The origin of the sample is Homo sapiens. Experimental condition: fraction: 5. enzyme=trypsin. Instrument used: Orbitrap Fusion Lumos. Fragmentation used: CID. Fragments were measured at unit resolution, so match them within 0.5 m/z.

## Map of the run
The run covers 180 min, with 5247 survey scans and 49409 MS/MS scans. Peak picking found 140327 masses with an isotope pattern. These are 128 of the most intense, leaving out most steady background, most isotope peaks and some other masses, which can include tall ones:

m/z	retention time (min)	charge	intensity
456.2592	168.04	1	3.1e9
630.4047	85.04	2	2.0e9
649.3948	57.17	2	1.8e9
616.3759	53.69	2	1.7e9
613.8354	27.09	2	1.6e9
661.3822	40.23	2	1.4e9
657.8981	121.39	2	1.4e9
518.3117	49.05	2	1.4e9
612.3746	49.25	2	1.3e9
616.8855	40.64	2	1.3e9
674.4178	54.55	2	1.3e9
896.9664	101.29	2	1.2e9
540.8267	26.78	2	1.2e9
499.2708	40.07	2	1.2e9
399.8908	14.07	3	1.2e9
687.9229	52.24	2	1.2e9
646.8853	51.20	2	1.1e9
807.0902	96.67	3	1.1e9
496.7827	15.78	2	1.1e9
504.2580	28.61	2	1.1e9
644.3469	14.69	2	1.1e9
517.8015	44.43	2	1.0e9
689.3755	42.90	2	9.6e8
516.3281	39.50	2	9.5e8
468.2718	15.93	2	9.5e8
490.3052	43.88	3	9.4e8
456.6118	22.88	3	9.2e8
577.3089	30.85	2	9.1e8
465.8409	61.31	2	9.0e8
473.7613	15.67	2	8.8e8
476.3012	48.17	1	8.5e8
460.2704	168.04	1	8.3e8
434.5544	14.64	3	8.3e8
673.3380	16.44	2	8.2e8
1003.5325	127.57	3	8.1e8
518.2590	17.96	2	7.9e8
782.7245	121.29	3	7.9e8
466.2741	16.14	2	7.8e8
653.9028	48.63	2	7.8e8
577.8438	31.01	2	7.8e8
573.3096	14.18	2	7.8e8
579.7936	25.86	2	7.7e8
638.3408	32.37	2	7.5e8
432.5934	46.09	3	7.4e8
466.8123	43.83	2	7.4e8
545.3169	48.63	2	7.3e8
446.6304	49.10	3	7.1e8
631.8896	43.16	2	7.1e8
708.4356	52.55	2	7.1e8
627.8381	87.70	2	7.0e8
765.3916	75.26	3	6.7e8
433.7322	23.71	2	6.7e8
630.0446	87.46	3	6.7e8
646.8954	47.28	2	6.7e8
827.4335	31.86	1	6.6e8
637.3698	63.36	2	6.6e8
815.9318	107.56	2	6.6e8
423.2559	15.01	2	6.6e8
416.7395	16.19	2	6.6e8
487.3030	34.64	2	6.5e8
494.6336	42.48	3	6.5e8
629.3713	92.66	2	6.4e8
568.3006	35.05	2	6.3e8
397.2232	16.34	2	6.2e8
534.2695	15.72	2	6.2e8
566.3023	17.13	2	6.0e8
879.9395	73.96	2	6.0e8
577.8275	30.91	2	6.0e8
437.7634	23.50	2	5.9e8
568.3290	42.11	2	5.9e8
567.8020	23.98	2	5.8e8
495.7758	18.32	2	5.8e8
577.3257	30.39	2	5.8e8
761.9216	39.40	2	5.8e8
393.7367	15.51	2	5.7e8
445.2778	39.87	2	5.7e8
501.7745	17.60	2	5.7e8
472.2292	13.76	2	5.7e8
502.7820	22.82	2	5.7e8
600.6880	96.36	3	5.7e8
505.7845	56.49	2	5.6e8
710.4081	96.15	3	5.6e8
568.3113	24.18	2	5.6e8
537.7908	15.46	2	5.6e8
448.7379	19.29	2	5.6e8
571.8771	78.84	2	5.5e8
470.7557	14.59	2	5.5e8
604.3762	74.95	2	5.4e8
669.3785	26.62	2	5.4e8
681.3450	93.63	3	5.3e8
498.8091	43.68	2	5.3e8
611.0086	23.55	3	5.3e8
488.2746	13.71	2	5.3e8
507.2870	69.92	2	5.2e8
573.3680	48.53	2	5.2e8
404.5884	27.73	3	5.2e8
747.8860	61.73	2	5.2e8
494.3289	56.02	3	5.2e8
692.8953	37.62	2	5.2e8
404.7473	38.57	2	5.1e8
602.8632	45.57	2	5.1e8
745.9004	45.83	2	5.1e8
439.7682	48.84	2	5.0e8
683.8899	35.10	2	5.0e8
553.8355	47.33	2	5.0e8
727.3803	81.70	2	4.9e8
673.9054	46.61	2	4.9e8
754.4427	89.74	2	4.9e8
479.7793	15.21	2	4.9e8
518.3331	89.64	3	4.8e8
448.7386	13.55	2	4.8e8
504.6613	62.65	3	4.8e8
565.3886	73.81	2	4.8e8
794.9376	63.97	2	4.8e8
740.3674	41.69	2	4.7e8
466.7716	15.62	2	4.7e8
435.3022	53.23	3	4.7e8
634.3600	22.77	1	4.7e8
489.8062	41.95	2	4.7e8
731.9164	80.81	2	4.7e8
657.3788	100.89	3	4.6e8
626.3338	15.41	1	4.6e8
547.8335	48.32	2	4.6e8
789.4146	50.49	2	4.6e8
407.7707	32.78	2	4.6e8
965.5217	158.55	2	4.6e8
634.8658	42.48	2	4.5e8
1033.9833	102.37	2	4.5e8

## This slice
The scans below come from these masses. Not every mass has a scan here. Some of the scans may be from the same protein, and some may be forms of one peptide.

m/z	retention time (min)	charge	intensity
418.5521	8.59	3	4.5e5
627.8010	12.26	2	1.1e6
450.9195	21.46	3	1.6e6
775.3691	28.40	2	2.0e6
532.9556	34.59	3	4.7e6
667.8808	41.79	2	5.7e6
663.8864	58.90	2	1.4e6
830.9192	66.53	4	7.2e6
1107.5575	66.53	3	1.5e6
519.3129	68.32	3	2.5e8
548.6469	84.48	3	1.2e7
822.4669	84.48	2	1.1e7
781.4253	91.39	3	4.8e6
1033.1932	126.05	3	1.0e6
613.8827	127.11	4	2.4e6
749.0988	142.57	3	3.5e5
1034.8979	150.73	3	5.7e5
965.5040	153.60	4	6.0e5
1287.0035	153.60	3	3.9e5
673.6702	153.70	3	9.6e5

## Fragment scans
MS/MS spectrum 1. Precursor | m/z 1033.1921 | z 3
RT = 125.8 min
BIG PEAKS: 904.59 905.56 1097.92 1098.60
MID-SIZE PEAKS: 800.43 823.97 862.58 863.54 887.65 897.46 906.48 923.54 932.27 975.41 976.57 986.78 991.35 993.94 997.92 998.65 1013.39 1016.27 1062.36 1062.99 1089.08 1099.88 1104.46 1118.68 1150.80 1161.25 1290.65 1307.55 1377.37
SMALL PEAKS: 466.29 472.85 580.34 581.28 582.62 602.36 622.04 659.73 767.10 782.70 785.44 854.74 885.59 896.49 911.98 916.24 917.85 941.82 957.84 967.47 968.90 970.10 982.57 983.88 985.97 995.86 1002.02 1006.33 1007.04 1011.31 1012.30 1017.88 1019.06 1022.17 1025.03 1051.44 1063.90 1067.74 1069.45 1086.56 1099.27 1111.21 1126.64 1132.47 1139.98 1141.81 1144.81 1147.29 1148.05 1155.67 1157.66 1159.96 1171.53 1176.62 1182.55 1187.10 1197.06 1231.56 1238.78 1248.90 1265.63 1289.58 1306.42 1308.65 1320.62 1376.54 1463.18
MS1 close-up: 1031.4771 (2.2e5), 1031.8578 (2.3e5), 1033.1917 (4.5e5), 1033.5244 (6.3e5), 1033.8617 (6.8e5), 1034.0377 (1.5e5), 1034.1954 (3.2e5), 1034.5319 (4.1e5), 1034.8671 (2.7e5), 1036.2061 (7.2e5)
Annotation: {"b2": 466.29, "b6": 862.58, "y8": 904.59, "y9": 975.41, "b15++": 997.92, "b16++": 1062.36, "b17++": 1097.92, "y19++": 1118.68}
Candidate: [+229.1629]-HVPEAVPEAFPELYWQAPPSYLGDR - 0.90

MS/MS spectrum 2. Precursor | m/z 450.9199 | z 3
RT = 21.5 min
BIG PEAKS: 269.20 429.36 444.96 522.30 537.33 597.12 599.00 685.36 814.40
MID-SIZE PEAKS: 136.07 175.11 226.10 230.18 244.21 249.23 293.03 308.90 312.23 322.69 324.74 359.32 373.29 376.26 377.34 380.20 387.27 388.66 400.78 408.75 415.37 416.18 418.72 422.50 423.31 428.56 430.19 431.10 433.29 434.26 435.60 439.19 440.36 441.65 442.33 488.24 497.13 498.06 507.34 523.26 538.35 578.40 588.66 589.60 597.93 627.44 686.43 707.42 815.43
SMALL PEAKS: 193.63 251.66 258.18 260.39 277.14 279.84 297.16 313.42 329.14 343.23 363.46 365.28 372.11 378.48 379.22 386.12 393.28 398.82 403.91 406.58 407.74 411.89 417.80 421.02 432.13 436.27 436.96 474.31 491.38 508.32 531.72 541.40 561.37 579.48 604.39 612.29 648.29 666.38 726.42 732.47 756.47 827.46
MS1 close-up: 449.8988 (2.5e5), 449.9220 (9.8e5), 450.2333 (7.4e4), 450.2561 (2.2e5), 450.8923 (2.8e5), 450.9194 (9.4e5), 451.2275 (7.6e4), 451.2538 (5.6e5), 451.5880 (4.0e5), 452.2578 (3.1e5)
Annotation: {"b3++": 322.69, "y1": 376.26, "y1 13C": 377.34, "b4++": 387.27, "y5++": 418.72, "precursor-H2O+++": 444.96, "y2": 507.34, "y2 13C": 508.32, "y3": 578.40, "y3 13C": 579.48, "y4": 707.42}
Candidate: [+229.1629]-REEEAMK[+229.1629] - 0.99

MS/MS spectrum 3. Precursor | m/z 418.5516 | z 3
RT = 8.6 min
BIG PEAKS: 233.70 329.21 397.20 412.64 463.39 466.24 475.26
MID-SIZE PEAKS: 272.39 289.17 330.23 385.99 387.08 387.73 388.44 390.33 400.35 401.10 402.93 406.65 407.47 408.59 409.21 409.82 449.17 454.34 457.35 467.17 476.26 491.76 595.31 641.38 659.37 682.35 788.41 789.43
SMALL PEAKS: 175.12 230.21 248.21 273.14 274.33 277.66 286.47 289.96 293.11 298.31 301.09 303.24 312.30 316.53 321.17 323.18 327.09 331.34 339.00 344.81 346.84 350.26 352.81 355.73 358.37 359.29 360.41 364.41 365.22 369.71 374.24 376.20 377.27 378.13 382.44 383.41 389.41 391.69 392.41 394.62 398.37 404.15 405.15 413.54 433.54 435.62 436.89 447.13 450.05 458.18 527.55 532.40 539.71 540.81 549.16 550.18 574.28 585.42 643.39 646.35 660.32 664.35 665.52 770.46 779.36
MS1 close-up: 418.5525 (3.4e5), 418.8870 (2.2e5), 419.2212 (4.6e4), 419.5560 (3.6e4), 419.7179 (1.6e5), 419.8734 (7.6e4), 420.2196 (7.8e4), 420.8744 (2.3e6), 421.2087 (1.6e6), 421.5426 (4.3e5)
Annotation: {"y1": 175.12, "y4++": 233.70, "y3": 329.21, "b6-H2O++": 385.99, "y7++": 390.33, "precursor-H2O+++": 412.64, "b7++": 463.39, "y4": 466.24, "y4 13C": 467.17, "b3": 475.26, "b3 13C": 476.26, "b8++": 491.76, "y5": 595.31, "b5-H2O": 641.38, "b5": 659.37, "b5 13C": 660.32, "y6": 682.35, "y7": 779.36, "b6": 788.41, "b6 13C": 789.43}
Candidate: [+229.1629]-ASSPSEHGPR - 0.99

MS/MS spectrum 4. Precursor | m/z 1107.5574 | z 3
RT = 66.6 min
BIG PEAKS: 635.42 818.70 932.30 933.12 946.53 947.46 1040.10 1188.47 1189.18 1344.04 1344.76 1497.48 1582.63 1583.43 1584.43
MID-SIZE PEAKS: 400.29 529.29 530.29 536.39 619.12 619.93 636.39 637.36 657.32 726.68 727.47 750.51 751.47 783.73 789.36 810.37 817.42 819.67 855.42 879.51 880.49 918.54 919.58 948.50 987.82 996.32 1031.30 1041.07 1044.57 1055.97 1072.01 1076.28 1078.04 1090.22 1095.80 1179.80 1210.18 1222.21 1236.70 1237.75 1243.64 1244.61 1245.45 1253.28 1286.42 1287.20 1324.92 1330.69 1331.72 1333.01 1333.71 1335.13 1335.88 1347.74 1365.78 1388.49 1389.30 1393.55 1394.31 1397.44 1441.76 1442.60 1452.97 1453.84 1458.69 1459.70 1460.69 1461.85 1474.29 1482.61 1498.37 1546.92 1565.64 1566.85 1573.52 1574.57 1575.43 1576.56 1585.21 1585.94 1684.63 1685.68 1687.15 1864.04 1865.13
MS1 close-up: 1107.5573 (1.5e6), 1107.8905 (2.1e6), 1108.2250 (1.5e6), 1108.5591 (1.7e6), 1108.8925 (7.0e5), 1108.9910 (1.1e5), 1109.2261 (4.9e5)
Annotation: {"b2": 400.29, "b3": 529.29, "b3 13C": 530.29, "y2": 536.39, "y6++": 619.12, "y3": 635.42, "y3 13C": 636.39, "b4": 657.32, "y4": 750.51, "y9++": 783.73, "b5": 817.42, "y5": 879.51, "y5 13C": 880.49, "a6": 918.54, "y12++": 932.30, "b6": 946.53, "b6 13C": 947.46, "y13++": 996.32, "y17++": 1188.47, "y6": 1236.70, "y6 13C": 1237.75, "b9": 1243.64, "b19++": 1286.42, "b10": 1330.69, "b10 13C": 1331.72, "y19++": 1333.01, "b20++": 1344.04, "y7-H2O": 1347.74, "y7": 1365.78, "b21++": 1393.55, "b11-NH3": 1441.76, "b11-NH3 13C": 1442.60, "y8 or y21-NH3++": 1452.97, "b11": 1458.69}
Candidate: [+229.1629]-VAEQC[+57.0215]EPAESQPEALSEK[+229.1629]EDVC[+57.0215]K[+229.1629] - 0.99

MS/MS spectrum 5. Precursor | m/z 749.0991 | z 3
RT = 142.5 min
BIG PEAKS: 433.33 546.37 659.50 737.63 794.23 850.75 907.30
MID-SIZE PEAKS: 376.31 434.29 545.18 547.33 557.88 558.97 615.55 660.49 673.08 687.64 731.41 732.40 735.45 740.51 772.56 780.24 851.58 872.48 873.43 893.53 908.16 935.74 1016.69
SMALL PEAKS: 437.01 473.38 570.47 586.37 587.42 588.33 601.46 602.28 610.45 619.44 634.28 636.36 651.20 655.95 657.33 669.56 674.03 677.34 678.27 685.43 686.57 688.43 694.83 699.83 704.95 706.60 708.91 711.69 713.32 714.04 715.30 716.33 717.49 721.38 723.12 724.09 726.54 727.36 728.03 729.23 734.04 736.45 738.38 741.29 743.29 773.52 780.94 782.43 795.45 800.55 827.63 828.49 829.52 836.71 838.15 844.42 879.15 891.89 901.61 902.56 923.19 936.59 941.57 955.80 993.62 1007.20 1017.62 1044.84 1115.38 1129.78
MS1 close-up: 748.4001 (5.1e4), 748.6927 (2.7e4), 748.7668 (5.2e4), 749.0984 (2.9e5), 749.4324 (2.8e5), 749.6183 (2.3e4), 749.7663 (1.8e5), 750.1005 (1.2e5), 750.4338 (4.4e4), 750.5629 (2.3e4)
Annotation: {"y1": 376.31, "y2": 433.33, "y2 13C": 434.29, "y3": 546.37, "y3 13C": 547.33, "b7++": 558.97, "b8++": 615.55, "y4": 659.50, "y4 13C": 660.49, "b9++": 673.08, "y10++": 687.64, "b4": 735.45, "b4 13C": 736.45, "b10++": 737.63, "y5": 772.56, "y5 13C": 773.52, "b11++": 794.23, "y12++": 829.52, "b12++": 850.75, "b5": 872.48, "b5 13C": 873.43, "y6": 901.61, "y6 13C": 902.56, "b13++": 907.30, "b14++": 935.74, "y7": 1016.69, "y7 13C": 1017.62, "y8": 1129.78}
Candidate: [+229.1629]-C[+57.0215]VVFHPFLDEILIGK[+229.1629] - 0.99

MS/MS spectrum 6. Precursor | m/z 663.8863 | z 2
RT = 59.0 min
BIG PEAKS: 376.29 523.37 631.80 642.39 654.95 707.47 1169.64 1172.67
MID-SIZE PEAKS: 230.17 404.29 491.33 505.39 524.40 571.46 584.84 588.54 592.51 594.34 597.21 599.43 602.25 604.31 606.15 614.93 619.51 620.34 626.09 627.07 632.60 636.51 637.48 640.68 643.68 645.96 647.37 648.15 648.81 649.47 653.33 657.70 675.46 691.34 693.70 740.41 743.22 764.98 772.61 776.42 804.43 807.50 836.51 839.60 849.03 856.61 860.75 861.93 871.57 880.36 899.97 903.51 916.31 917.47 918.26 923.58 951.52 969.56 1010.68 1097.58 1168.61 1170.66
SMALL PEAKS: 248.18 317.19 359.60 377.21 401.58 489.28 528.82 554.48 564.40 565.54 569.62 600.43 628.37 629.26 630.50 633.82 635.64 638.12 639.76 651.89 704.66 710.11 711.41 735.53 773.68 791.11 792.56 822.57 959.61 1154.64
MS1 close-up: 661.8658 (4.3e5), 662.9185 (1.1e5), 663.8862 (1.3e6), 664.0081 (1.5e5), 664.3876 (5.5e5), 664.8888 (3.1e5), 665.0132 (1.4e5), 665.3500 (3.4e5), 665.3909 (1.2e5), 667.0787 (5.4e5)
Annotation: {"b1": 317.19, "y1 or a2": 376.29, "b2": 404.29, "b3": 491.33, "y2-H2O": 505.39, "y2": 523.37, "y2 13C": 524.40, "b4-H2O": 602.25, "y3-NH3": 619.51, "b4": 620.34, "y3": 636.51, "y3 13C": 637.48, "precursor-H2O++": 654.95, "b5": 691.34, "y4": 707.47, "a6": 776.42, "b6": 804.43, "y5": 836.51, "y6": 923.58, "b7": 951.52, "y7": 1010.68}
Candidate: [+229.1629]-SSSEALFK[+229.1629] - 0.99

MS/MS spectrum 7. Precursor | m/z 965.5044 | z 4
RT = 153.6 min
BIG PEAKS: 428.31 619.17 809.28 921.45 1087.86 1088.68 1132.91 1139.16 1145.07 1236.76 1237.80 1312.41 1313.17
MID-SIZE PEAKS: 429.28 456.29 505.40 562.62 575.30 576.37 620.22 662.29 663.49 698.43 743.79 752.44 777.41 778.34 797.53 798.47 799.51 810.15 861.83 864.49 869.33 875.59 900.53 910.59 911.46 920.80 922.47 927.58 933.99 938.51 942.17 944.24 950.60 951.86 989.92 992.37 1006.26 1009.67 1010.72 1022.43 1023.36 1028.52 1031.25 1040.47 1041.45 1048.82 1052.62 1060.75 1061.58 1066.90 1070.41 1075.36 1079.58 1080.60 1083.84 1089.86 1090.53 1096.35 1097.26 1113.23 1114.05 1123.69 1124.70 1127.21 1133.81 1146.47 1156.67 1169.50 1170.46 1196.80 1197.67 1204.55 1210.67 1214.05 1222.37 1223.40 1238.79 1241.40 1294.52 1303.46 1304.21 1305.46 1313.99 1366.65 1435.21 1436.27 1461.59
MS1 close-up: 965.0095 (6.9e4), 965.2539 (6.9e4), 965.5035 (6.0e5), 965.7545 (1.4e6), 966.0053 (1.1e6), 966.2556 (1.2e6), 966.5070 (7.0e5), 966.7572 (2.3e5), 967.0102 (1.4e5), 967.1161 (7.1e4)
Annotation: {"y4": 428.31, "y4 13C": 429.28, "b2": 456.29, "y5": 575.30, "y5 13C": 576.37, "y6": 662.29, "b4": 698.43, "y7": 777.41, "y7 13C": 778.34, "b5": 797.53, "b5 13C": 798.47, "y8": 864.49, "b6": 910.59, "b6 13C": 911.46, "y9": 921.45, "y9 13C": 922.47, "y10": 992.37, "b7": 1009.67, "b17-H2O++": 1031.25, "y11": 1079.58, "b18-H2O++": 1087.86, "y22++": 1113.23, "b8": 1123.69, "b8 13C": 1124.70, "y23++": 1169.50, "b20++": 1196.80, "b9": 1236.76, "y26++": 1312.41, "y14": 1366.65}
Candidate: [+229.1629]-LLNQVLVNLPTSISQQTIAETDGDSAGSDSFPVGR - 0.99

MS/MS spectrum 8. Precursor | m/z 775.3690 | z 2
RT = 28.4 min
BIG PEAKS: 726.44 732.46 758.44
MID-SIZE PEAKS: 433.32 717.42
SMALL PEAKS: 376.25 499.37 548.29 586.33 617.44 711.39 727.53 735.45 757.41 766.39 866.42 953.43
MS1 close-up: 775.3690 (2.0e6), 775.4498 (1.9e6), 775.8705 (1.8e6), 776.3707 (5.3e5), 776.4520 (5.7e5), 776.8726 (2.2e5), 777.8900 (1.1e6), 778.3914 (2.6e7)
Annotation: {"y1": 376.25, "y2": 433.32, "b3-H3PO4": 499.37, "b4-H3PO4": 586.33, "precursor-H3PO4++": 726.44, "precursor-H2O++": 766.39, "y7": 953.43}
Candidate: [+229.1629]-TVS[+79.9663]SSGC[+57.0215]EGK[+229.1629] - 0.65 or [+229.1629]-T[+79.9663]VSSSGC[+57.0215]EGK[+229.1629] - 0.20

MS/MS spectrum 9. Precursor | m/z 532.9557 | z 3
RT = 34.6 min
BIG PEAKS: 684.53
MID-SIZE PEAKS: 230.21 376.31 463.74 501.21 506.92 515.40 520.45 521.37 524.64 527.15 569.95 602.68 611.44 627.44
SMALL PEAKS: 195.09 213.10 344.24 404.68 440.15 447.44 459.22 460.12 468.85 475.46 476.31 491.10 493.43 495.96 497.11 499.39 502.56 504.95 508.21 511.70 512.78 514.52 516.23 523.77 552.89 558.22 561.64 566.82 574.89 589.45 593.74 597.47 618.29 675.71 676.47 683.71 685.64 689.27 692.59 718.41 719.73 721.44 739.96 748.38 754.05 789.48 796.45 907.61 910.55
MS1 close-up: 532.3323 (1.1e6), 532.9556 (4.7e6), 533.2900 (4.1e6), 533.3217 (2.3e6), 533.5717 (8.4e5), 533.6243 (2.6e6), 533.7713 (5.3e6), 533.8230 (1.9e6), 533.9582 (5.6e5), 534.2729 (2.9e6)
Annotation: {"b2": 230.21, "y1": 376.31, "b4": 459.22, "y6++": 463.74, "y2": 475.46, "b9++": 504.95, "y7++": 520.45, "precursor-H2O+++": 527.15, "y8++": 569.95, "y3": 589.45, "b11++": 611.44, "y9++": 627.44, "y10++": 684.53}
Candidate: TQNDVLHAENVK[+229.1629] - 0.99

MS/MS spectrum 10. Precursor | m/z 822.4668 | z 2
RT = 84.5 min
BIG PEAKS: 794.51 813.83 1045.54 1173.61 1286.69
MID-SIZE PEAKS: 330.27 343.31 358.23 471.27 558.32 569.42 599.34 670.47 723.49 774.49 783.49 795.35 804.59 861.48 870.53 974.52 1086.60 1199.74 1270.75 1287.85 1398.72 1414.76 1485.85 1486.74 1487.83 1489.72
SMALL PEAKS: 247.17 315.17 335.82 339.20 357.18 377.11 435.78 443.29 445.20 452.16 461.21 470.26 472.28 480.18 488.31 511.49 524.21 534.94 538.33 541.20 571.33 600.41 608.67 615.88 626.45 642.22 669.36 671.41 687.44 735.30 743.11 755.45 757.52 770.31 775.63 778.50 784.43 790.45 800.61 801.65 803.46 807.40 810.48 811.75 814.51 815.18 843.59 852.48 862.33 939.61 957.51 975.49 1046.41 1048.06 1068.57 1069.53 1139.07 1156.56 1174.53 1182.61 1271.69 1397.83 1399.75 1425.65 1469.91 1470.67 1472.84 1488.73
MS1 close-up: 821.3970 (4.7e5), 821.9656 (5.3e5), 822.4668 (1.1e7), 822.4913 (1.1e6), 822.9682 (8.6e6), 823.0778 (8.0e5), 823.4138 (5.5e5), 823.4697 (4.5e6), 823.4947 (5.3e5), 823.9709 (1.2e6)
Annotation: {"a1": 330.27, "b1": 358.23, "a2": 443.29, "b2": 471.27, "b2 13C": 472.28, "y5": 558.32, "a3": 571.33, "b3": 599.34, "b3 13C": 600.41, "b4": 670.47, "b4 13C": 671.41, "y6": 687.44, "a5": 755.45, "y7": 774.49, "y7 13C": 775.63, "b5": 783.49, "b5 13C": 784.43, "precursor-H2O++": 813.83, "y8": 861.48, "y8 13C": 862.33, "b6": 870.53, "b7-H2O": 939.61, "y9": 974.52, "y9 13C": 975.49, "y10": 1045.54, "y10 13C": 1046.41, "b8-H2O": 1068.57, "b8": 1086.60, "y11-NH3": 1156.56, "y11": 1173.61, "y11 13C": 1174.53, "b9": 1199.74, "b10": 1270.75, "b10 13C": 1271.69, "y12": 1286.69, "y12 13C": 1287.85, "b11": 1398.72, "b11 13C": 1399.75, "b12": 1469.91}
Candidate: [+229.1629]-QLQALSSELAQAR - 0.99

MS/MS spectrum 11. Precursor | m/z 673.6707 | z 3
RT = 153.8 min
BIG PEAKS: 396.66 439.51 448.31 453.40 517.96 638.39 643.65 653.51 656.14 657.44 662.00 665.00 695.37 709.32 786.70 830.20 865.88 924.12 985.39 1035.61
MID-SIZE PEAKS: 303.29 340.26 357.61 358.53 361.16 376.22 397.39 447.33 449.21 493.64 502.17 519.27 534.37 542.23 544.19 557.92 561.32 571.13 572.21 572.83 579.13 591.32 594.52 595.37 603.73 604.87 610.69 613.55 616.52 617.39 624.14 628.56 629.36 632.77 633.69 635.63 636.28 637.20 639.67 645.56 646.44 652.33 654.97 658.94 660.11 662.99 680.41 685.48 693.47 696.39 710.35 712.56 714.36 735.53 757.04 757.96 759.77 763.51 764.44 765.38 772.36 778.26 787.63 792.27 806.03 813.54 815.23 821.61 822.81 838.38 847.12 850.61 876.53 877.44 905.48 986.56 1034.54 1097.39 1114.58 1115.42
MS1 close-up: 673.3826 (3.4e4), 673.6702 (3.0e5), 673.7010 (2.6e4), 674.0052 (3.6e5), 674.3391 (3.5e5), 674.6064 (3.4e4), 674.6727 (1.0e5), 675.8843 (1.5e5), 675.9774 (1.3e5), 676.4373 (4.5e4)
Annotation: {"y2": 361.16, "y3": 448.31, "y3 13C": 449.21, "b7++": 517.96, "y8++": 557.92, "b8++": 591.32, "y4": 595.37, "b9++": 656.14, "b4": 695.37, "b4 13C": 696.39, "y5": 709.32, "y5 13C": 710.35, "b11++": 786.70, "b12++": 830.20, "y6": 838.38, "b6": 905.48, "y7": 985.39, "y7 13C": 986.56, "b7": 1034.54, "y8": 1114.58}
Candidate: [+229.1629]-FGFNPLEFENFSWR - 0.99

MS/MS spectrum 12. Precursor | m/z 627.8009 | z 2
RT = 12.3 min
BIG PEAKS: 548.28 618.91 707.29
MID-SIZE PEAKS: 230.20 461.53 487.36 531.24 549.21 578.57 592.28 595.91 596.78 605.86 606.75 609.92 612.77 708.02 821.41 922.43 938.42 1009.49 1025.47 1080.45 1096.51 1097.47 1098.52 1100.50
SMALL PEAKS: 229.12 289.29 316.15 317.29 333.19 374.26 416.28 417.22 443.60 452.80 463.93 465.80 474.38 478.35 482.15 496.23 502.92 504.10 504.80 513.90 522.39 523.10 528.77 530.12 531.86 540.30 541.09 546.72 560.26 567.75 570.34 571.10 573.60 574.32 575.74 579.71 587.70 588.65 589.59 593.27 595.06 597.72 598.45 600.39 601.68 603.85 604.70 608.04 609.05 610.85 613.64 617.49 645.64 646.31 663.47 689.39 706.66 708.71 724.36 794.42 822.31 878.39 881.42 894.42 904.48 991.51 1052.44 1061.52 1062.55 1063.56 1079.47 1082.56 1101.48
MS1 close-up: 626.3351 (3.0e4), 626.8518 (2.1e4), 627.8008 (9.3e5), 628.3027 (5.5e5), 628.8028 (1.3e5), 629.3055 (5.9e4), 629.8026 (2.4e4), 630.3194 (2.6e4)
Annotation: {"y2-NH3": 229.12, "y3-NH3": 316.15, "b1": 317.29, "y5-NH3": 531.24, "y5": 548.28, "y5 13C": 549.21, "b4-H2O": 574.32, "b4": 592.28, "b4 13C": 593.27, "precursor-H2O++": 618.91, "y6": 663.47, "b5-H2O": 689.39, "b5": 707.29, "y7": 794.42, "b6": 821.41, "b6 13C": 822.31, "y8": 881.42, "a7": 894.42, "b7-H2O": 904.48, "b7": 922.43, "y9": 938.42, "b8-H2O": 991.51, "b8": 1009.49, "b9-H2O": 1062.55, "b9": 1080.45}
Candidate: [+229.1629]-SGSMDNTSAR - 0.99

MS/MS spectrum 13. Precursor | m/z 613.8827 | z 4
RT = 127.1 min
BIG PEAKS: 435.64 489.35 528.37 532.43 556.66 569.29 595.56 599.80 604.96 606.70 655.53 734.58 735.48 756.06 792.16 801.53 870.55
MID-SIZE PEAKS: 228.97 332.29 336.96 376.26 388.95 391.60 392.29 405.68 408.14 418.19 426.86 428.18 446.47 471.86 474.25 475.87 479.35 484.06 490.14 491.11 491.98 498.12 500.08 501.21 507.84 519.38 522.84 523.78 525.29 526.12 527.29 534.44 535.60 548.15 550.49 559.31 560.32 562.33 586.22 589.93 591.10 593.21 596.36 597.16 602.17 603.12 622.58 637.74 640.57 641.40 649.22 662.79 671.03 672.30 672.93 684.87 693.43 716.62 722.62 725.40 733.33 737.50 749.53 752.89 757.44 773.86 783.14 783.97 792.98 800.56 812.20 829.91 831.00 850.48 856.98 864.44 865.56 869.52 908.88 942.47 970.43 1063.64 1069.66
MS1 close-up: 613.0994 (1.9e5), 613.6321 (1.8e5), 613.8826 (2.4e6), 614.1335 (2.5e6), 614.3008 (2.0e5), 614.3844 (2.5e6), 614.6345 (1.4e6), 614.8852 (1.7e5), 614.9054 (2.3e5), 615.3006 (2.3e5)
Annotation: {"y1": 376.26, "y2": 489.35, "b3": 528.37, "b8++": 556.66, "b4": 641.40, "y8++": 671.03, "y4": 716.62, "y9++": 735.48, "b10++": 792.16, "b6": 869.52, "y6": 870.55}
Candidate: [+229.1629]-NLALDINELK[+229.1629]PGNLLK[+229.1629] - 0.99

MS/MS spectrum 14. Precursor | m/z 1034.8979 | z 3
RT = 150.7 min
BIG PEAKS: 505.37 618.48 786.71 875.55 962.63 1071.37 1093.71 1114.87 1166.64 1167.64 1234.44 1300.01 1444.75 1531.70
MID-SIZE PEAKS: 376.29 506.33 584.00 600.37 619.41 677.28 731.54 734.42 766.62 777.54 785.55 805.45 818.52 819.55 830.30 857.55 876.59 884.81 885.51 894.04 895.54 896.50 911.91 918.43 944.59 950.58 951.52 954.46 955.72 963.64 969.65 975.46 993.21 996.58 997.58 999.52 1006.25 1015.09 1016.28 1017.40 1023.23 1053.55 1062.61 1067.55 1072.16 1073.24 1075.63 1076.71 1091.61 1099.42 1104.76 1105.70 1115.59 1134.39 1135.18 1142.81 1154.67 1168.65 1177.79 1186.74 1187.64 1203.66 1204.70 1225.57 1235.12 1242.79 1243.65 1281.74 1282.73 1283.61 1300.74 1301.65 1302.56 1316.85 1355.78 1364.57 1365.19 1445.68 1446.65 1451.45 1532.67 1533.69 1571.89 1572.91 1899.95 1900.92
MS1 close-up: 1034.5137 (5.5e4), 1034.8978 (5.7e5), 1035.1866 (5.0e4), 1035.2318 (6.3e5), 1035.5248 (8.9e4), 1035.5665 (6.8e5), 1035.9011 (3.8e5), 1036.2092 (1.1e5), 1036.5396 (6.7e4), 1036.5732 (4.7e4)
Annotation: {"y1": 376.29, "y2": 505.37, "y2 13C": 506.33, "b9++": 584.00, "y3-H2O": 600.37, "y3": 618.48, "y3 13C": 619.41, "y4": 731.54, "b12++": 766.62, "y13-H2O++": 777.54, "y13++": 786.71, "y5": 818.52, "y5 13C": 819.55, "y14++": 830.30, "y6-H2O": 857.55, "y6": 875.55, "y6 13C": 876.59, "b15++": 894.04, "b6": 895.54, "b6 13C": 896.50, "y7-H2O": 944.59, "b16++": 950.58, "y7": 962.63, "y7 13C": 963.64, "b7": 996.58, "b8": 1053.55, "b18++": 1071.37, "y8": 1075.63, "y8 13C": 1076.71, "y19++": 1104.76, "b19-H2O++": 1105.70, "b19++": 1114.87, "b9": 1166.64, "b9 13C": 1167.64, "b21-H2O++": 1177.79, "b21++ or y9-NH3": 1186.74, "y9": 1203.66, "y9 13C": 1204.70, "b22-H2O++": 1234.44, "b10": 1281.74, "b10 13C": 1282.73, "b23++": 1300.01, "y10": 1316.85, "b24++": 1364.57, "b11": 1444.75, "b11 13C": 1445.68, "b12": 1531.70, "b12 13C": 1532.67, "y13": 1571.89, "y13 13C": 1572.91, "b16": 1899.95}
Candidate: [+229.1629]-FGFSNITGIDYSPSAIQLSGSIIEK[+229.1629] - 0.99

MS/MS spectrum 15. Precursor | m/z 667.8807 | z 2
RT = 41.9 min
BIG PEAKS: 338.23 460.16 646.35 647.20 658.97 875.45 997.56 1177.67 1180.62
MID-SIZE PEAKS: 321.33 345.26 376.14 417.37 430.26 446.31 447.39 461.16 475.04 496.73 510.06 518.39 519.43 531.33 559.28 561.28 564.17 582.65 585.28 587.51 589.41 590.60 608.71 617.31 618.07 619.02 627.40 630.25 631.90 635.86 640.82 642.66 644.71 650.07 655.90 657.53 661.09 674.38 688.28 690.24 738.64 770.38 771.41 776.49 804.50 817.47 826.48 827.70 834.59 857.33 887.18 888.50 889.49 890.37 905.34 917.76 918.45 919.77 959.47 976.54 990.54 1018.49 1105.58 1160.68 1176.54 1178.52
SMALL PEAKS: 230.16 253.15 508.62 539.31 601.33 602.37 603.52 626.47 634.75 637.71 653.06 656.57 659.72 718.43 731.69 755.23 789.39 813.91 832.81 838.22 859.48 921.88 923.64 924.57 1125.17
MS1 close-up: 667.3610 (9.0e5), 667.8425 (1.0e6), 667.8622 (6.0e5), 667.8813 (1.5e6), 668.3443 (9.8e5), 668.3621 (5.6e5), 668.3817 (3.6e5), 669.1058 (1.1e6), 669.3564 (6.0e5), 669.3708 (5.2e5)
Annotation: {"y1": 376.14, "y2-NH3": 430.26, "b2": 446.31, "y2": 447.39, "y3": 518.39, "y3 13C": 519.43, "a3": 531.33, "b3": 559.28, "precursor-H2O++": 658.97, "b4": 688.28, "y5": 776.49, "a5": 789.39, "b5": 817.47, "b6": 888.50, "y6": 889.49, "y6 13C": 890.37, "b7": 959.47, "y7": 976.54}
Candidate: [+229.1629]-ESLEEAAK[+229.1629] - 0.99

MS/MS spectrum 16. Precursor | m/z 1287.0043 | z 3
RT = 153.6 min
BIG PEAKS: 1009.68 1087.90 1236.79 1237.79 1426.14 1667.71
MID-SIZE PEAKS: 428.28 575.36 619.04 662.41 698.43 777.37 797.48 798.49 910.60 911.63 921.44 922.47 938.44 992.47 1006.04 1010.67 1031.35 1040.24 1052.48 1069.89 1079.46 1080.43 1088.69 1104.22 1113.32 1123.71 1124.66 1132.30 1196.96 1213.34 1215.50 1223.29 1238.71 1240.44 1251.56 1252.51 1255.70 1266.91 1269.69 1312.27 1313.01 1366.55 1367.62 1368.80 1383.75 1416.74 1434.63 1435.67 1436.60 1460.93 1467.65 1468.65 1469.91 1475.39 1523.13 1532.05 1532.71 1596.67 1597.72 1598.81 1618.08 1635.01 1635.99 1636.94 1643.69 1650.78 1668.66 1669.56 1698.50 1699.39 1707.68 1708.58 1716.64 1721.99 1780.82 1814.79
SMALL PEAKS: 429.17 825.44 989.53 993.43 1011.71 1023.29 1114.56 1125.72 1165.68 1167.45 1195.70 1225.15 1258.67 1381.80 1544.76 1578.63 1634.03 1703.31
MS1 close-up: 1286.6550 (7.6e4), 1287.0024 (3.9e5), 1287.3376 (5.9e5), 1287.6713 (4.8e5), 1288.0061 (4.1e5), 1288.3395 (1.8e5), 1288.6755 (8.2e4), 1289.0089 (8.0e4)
The same neutral mass as scan 7, in a different charge state and at about the same time. The peaks in common include scan 7's y6, y7, y9, y10, y11, y14, y22++ and y26++.
Annotation: {"y4": 428.28, "y4 13C": 429.17, "y5": 575.36, "y6": 662.41, "b4": 698.43, "y7": 777.37, "b5": 797.48, "b5 13C": 798.49, "b6": 910.60, "b6 13C": 911.63, "y9": 921.44, "y9 13C": 922.47, "y10": 992.47, "y10 13C": 993.43, "b7": 1009.68, "b7 13C": 1010.67, "b17-H2O++": 1031.35, "b17++": 1040.24, "y11": 1079.46, "y11 13C": 1080.43, "b18-H2O++": 1087.90, "y22++": 1113.32, "b8": 1123.71, "b8 13C": 1124.66, "b19++": 1132.30, "b9": 1236.79, "b9 13C": 1237.79, "y13": 1251.56, "y13 13C": 1252.51, "y26++": 1312.27, "y14": 1366.55, "y14 13C": 1367.62, "y27++": 1368.80, "b24-H2O++": 1381.80, "y28++": 1426.14, "b25++": 1434.63, "b26-H2O++": 1460.93, "y15": 1467.65, "y15 13C": 1468.65, "b26++": 1469.91, "y29++": 1475.39, "y16-H2O": 1578.63, "y16": 1596.67, "y16 13C": 1597.72, "b13-NH3": 1618.08, "b13": 1635.01, "b13 13C": 1635.99, "y17": 1667.71, "y17 13C": 1668.66, "b31++": 1716.64, "b14": 1721.99, "y18": 1780.82, "b33++": 1814.79}
Candidate: [+229.1629]-LLNQVLVNLPTSISQQTIAETDGDSAGSDSFPVGR - 0.99

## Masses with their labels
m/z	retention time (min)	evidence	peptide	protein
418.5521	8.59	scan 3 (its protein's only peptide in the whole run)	[+229.1629]-ASSPSEHGPR	TREX1 (rests on one peptide)
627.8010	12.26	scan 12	[+229.1629]-SGSMDNTSAR	SHROOM3
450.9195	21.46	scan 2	[+229.1629]-REEEAMK[+229.1629]	HDDC2
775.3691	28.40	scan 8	[+229.1629]-TVS[+79.9663]SSGC[+57.0215]EGK[+229.1629] (site uncertain)	SHROOM3
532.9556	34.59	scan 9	TQNDVLHAENVK[+229.1629]	RDX
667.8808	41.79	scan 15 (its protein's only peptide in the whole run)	[+229.1629]-ESLEEAAK[+229.1629]	TCF7L2 (rests on one peptide)
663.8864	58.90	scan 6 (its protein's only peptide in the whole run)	[+229.1629]-SSSEALFK[+229.1629]	MLLT3 (rests on one peptide)
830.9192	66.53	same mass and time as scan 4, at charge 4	[+229.1629]-VAEQC[+57.0215]EPAESQPEALSEK[+229.1629]EDVC[+57.0215]K[+229.1629]	TMF1
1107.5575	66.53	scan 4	[+229.1629]-VAEQC[+57.0215]EPAESQPEALSEK[+229.1629]EDVC[+57.0215]K[+229.1629]	TMF1
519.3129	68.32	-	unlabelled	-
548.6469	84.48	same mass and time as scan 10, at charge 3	[+229.1629]-QLQALSSELAQAR	RDX
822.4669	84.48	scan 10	[+229.1629]-QLQALSSELAQAR	RDX
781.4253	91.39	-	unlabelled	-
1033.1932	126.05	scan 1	[+229.1629]-HVPEAVPEAFPELYWQAPPSYLGDR	LAMA5
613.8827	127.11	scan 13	[+229.1629]-NLALDINELK[+229.1629]PGNLLK[+229.1629]	CNOT1
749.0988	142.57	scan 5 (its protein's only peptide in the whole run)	[+229.1629]-C[+57.0215]VVFHPFLDEILIGK[+229.1629]	POLR3H (rests on one peptide)
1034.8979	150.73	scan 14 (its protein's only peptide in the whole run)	[+229.1629]-FGFSNITGIDYSPSAIQLSGSIIEK[+229.1629]	EEF1AKMT2 (rests on one peptide)
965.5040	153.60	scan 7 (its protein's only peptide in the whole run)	[+229.1629]-LLNQVLVNLPTSISQQTIAETDGDSAGSDSFPVGR	SLC31A2 (rests on one peptide)
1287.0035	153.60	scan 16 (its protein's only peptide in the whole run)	[+229.1629]-LLNQVLVNLPTSISQQTIAETDGDSAGSDSFPVGR	SLC31A2 (rests on one peptide)
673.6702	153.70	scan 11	[+229.1629]-FGFNPLEFENFSWR	LAMA5

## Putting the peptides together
- Scans 1 and 11: 2 peptides of Laminin subunit alpha-5 (LAMA5, O15230). These scans cover residues 891-904 and 1680-1704 of its 3695 residues.
- Scans 8 and 12: 2 peptides of Protein Shroom3 (SHROOM3, Q8TF72). These scans cover residues 283-292 and 1723-1732 of its 1996 residues.
- Scans 9 and 10: 2 peptides of Radixin (RDX, P35241). These scans cover residues 527-539 and 545-556 of its 583 residues.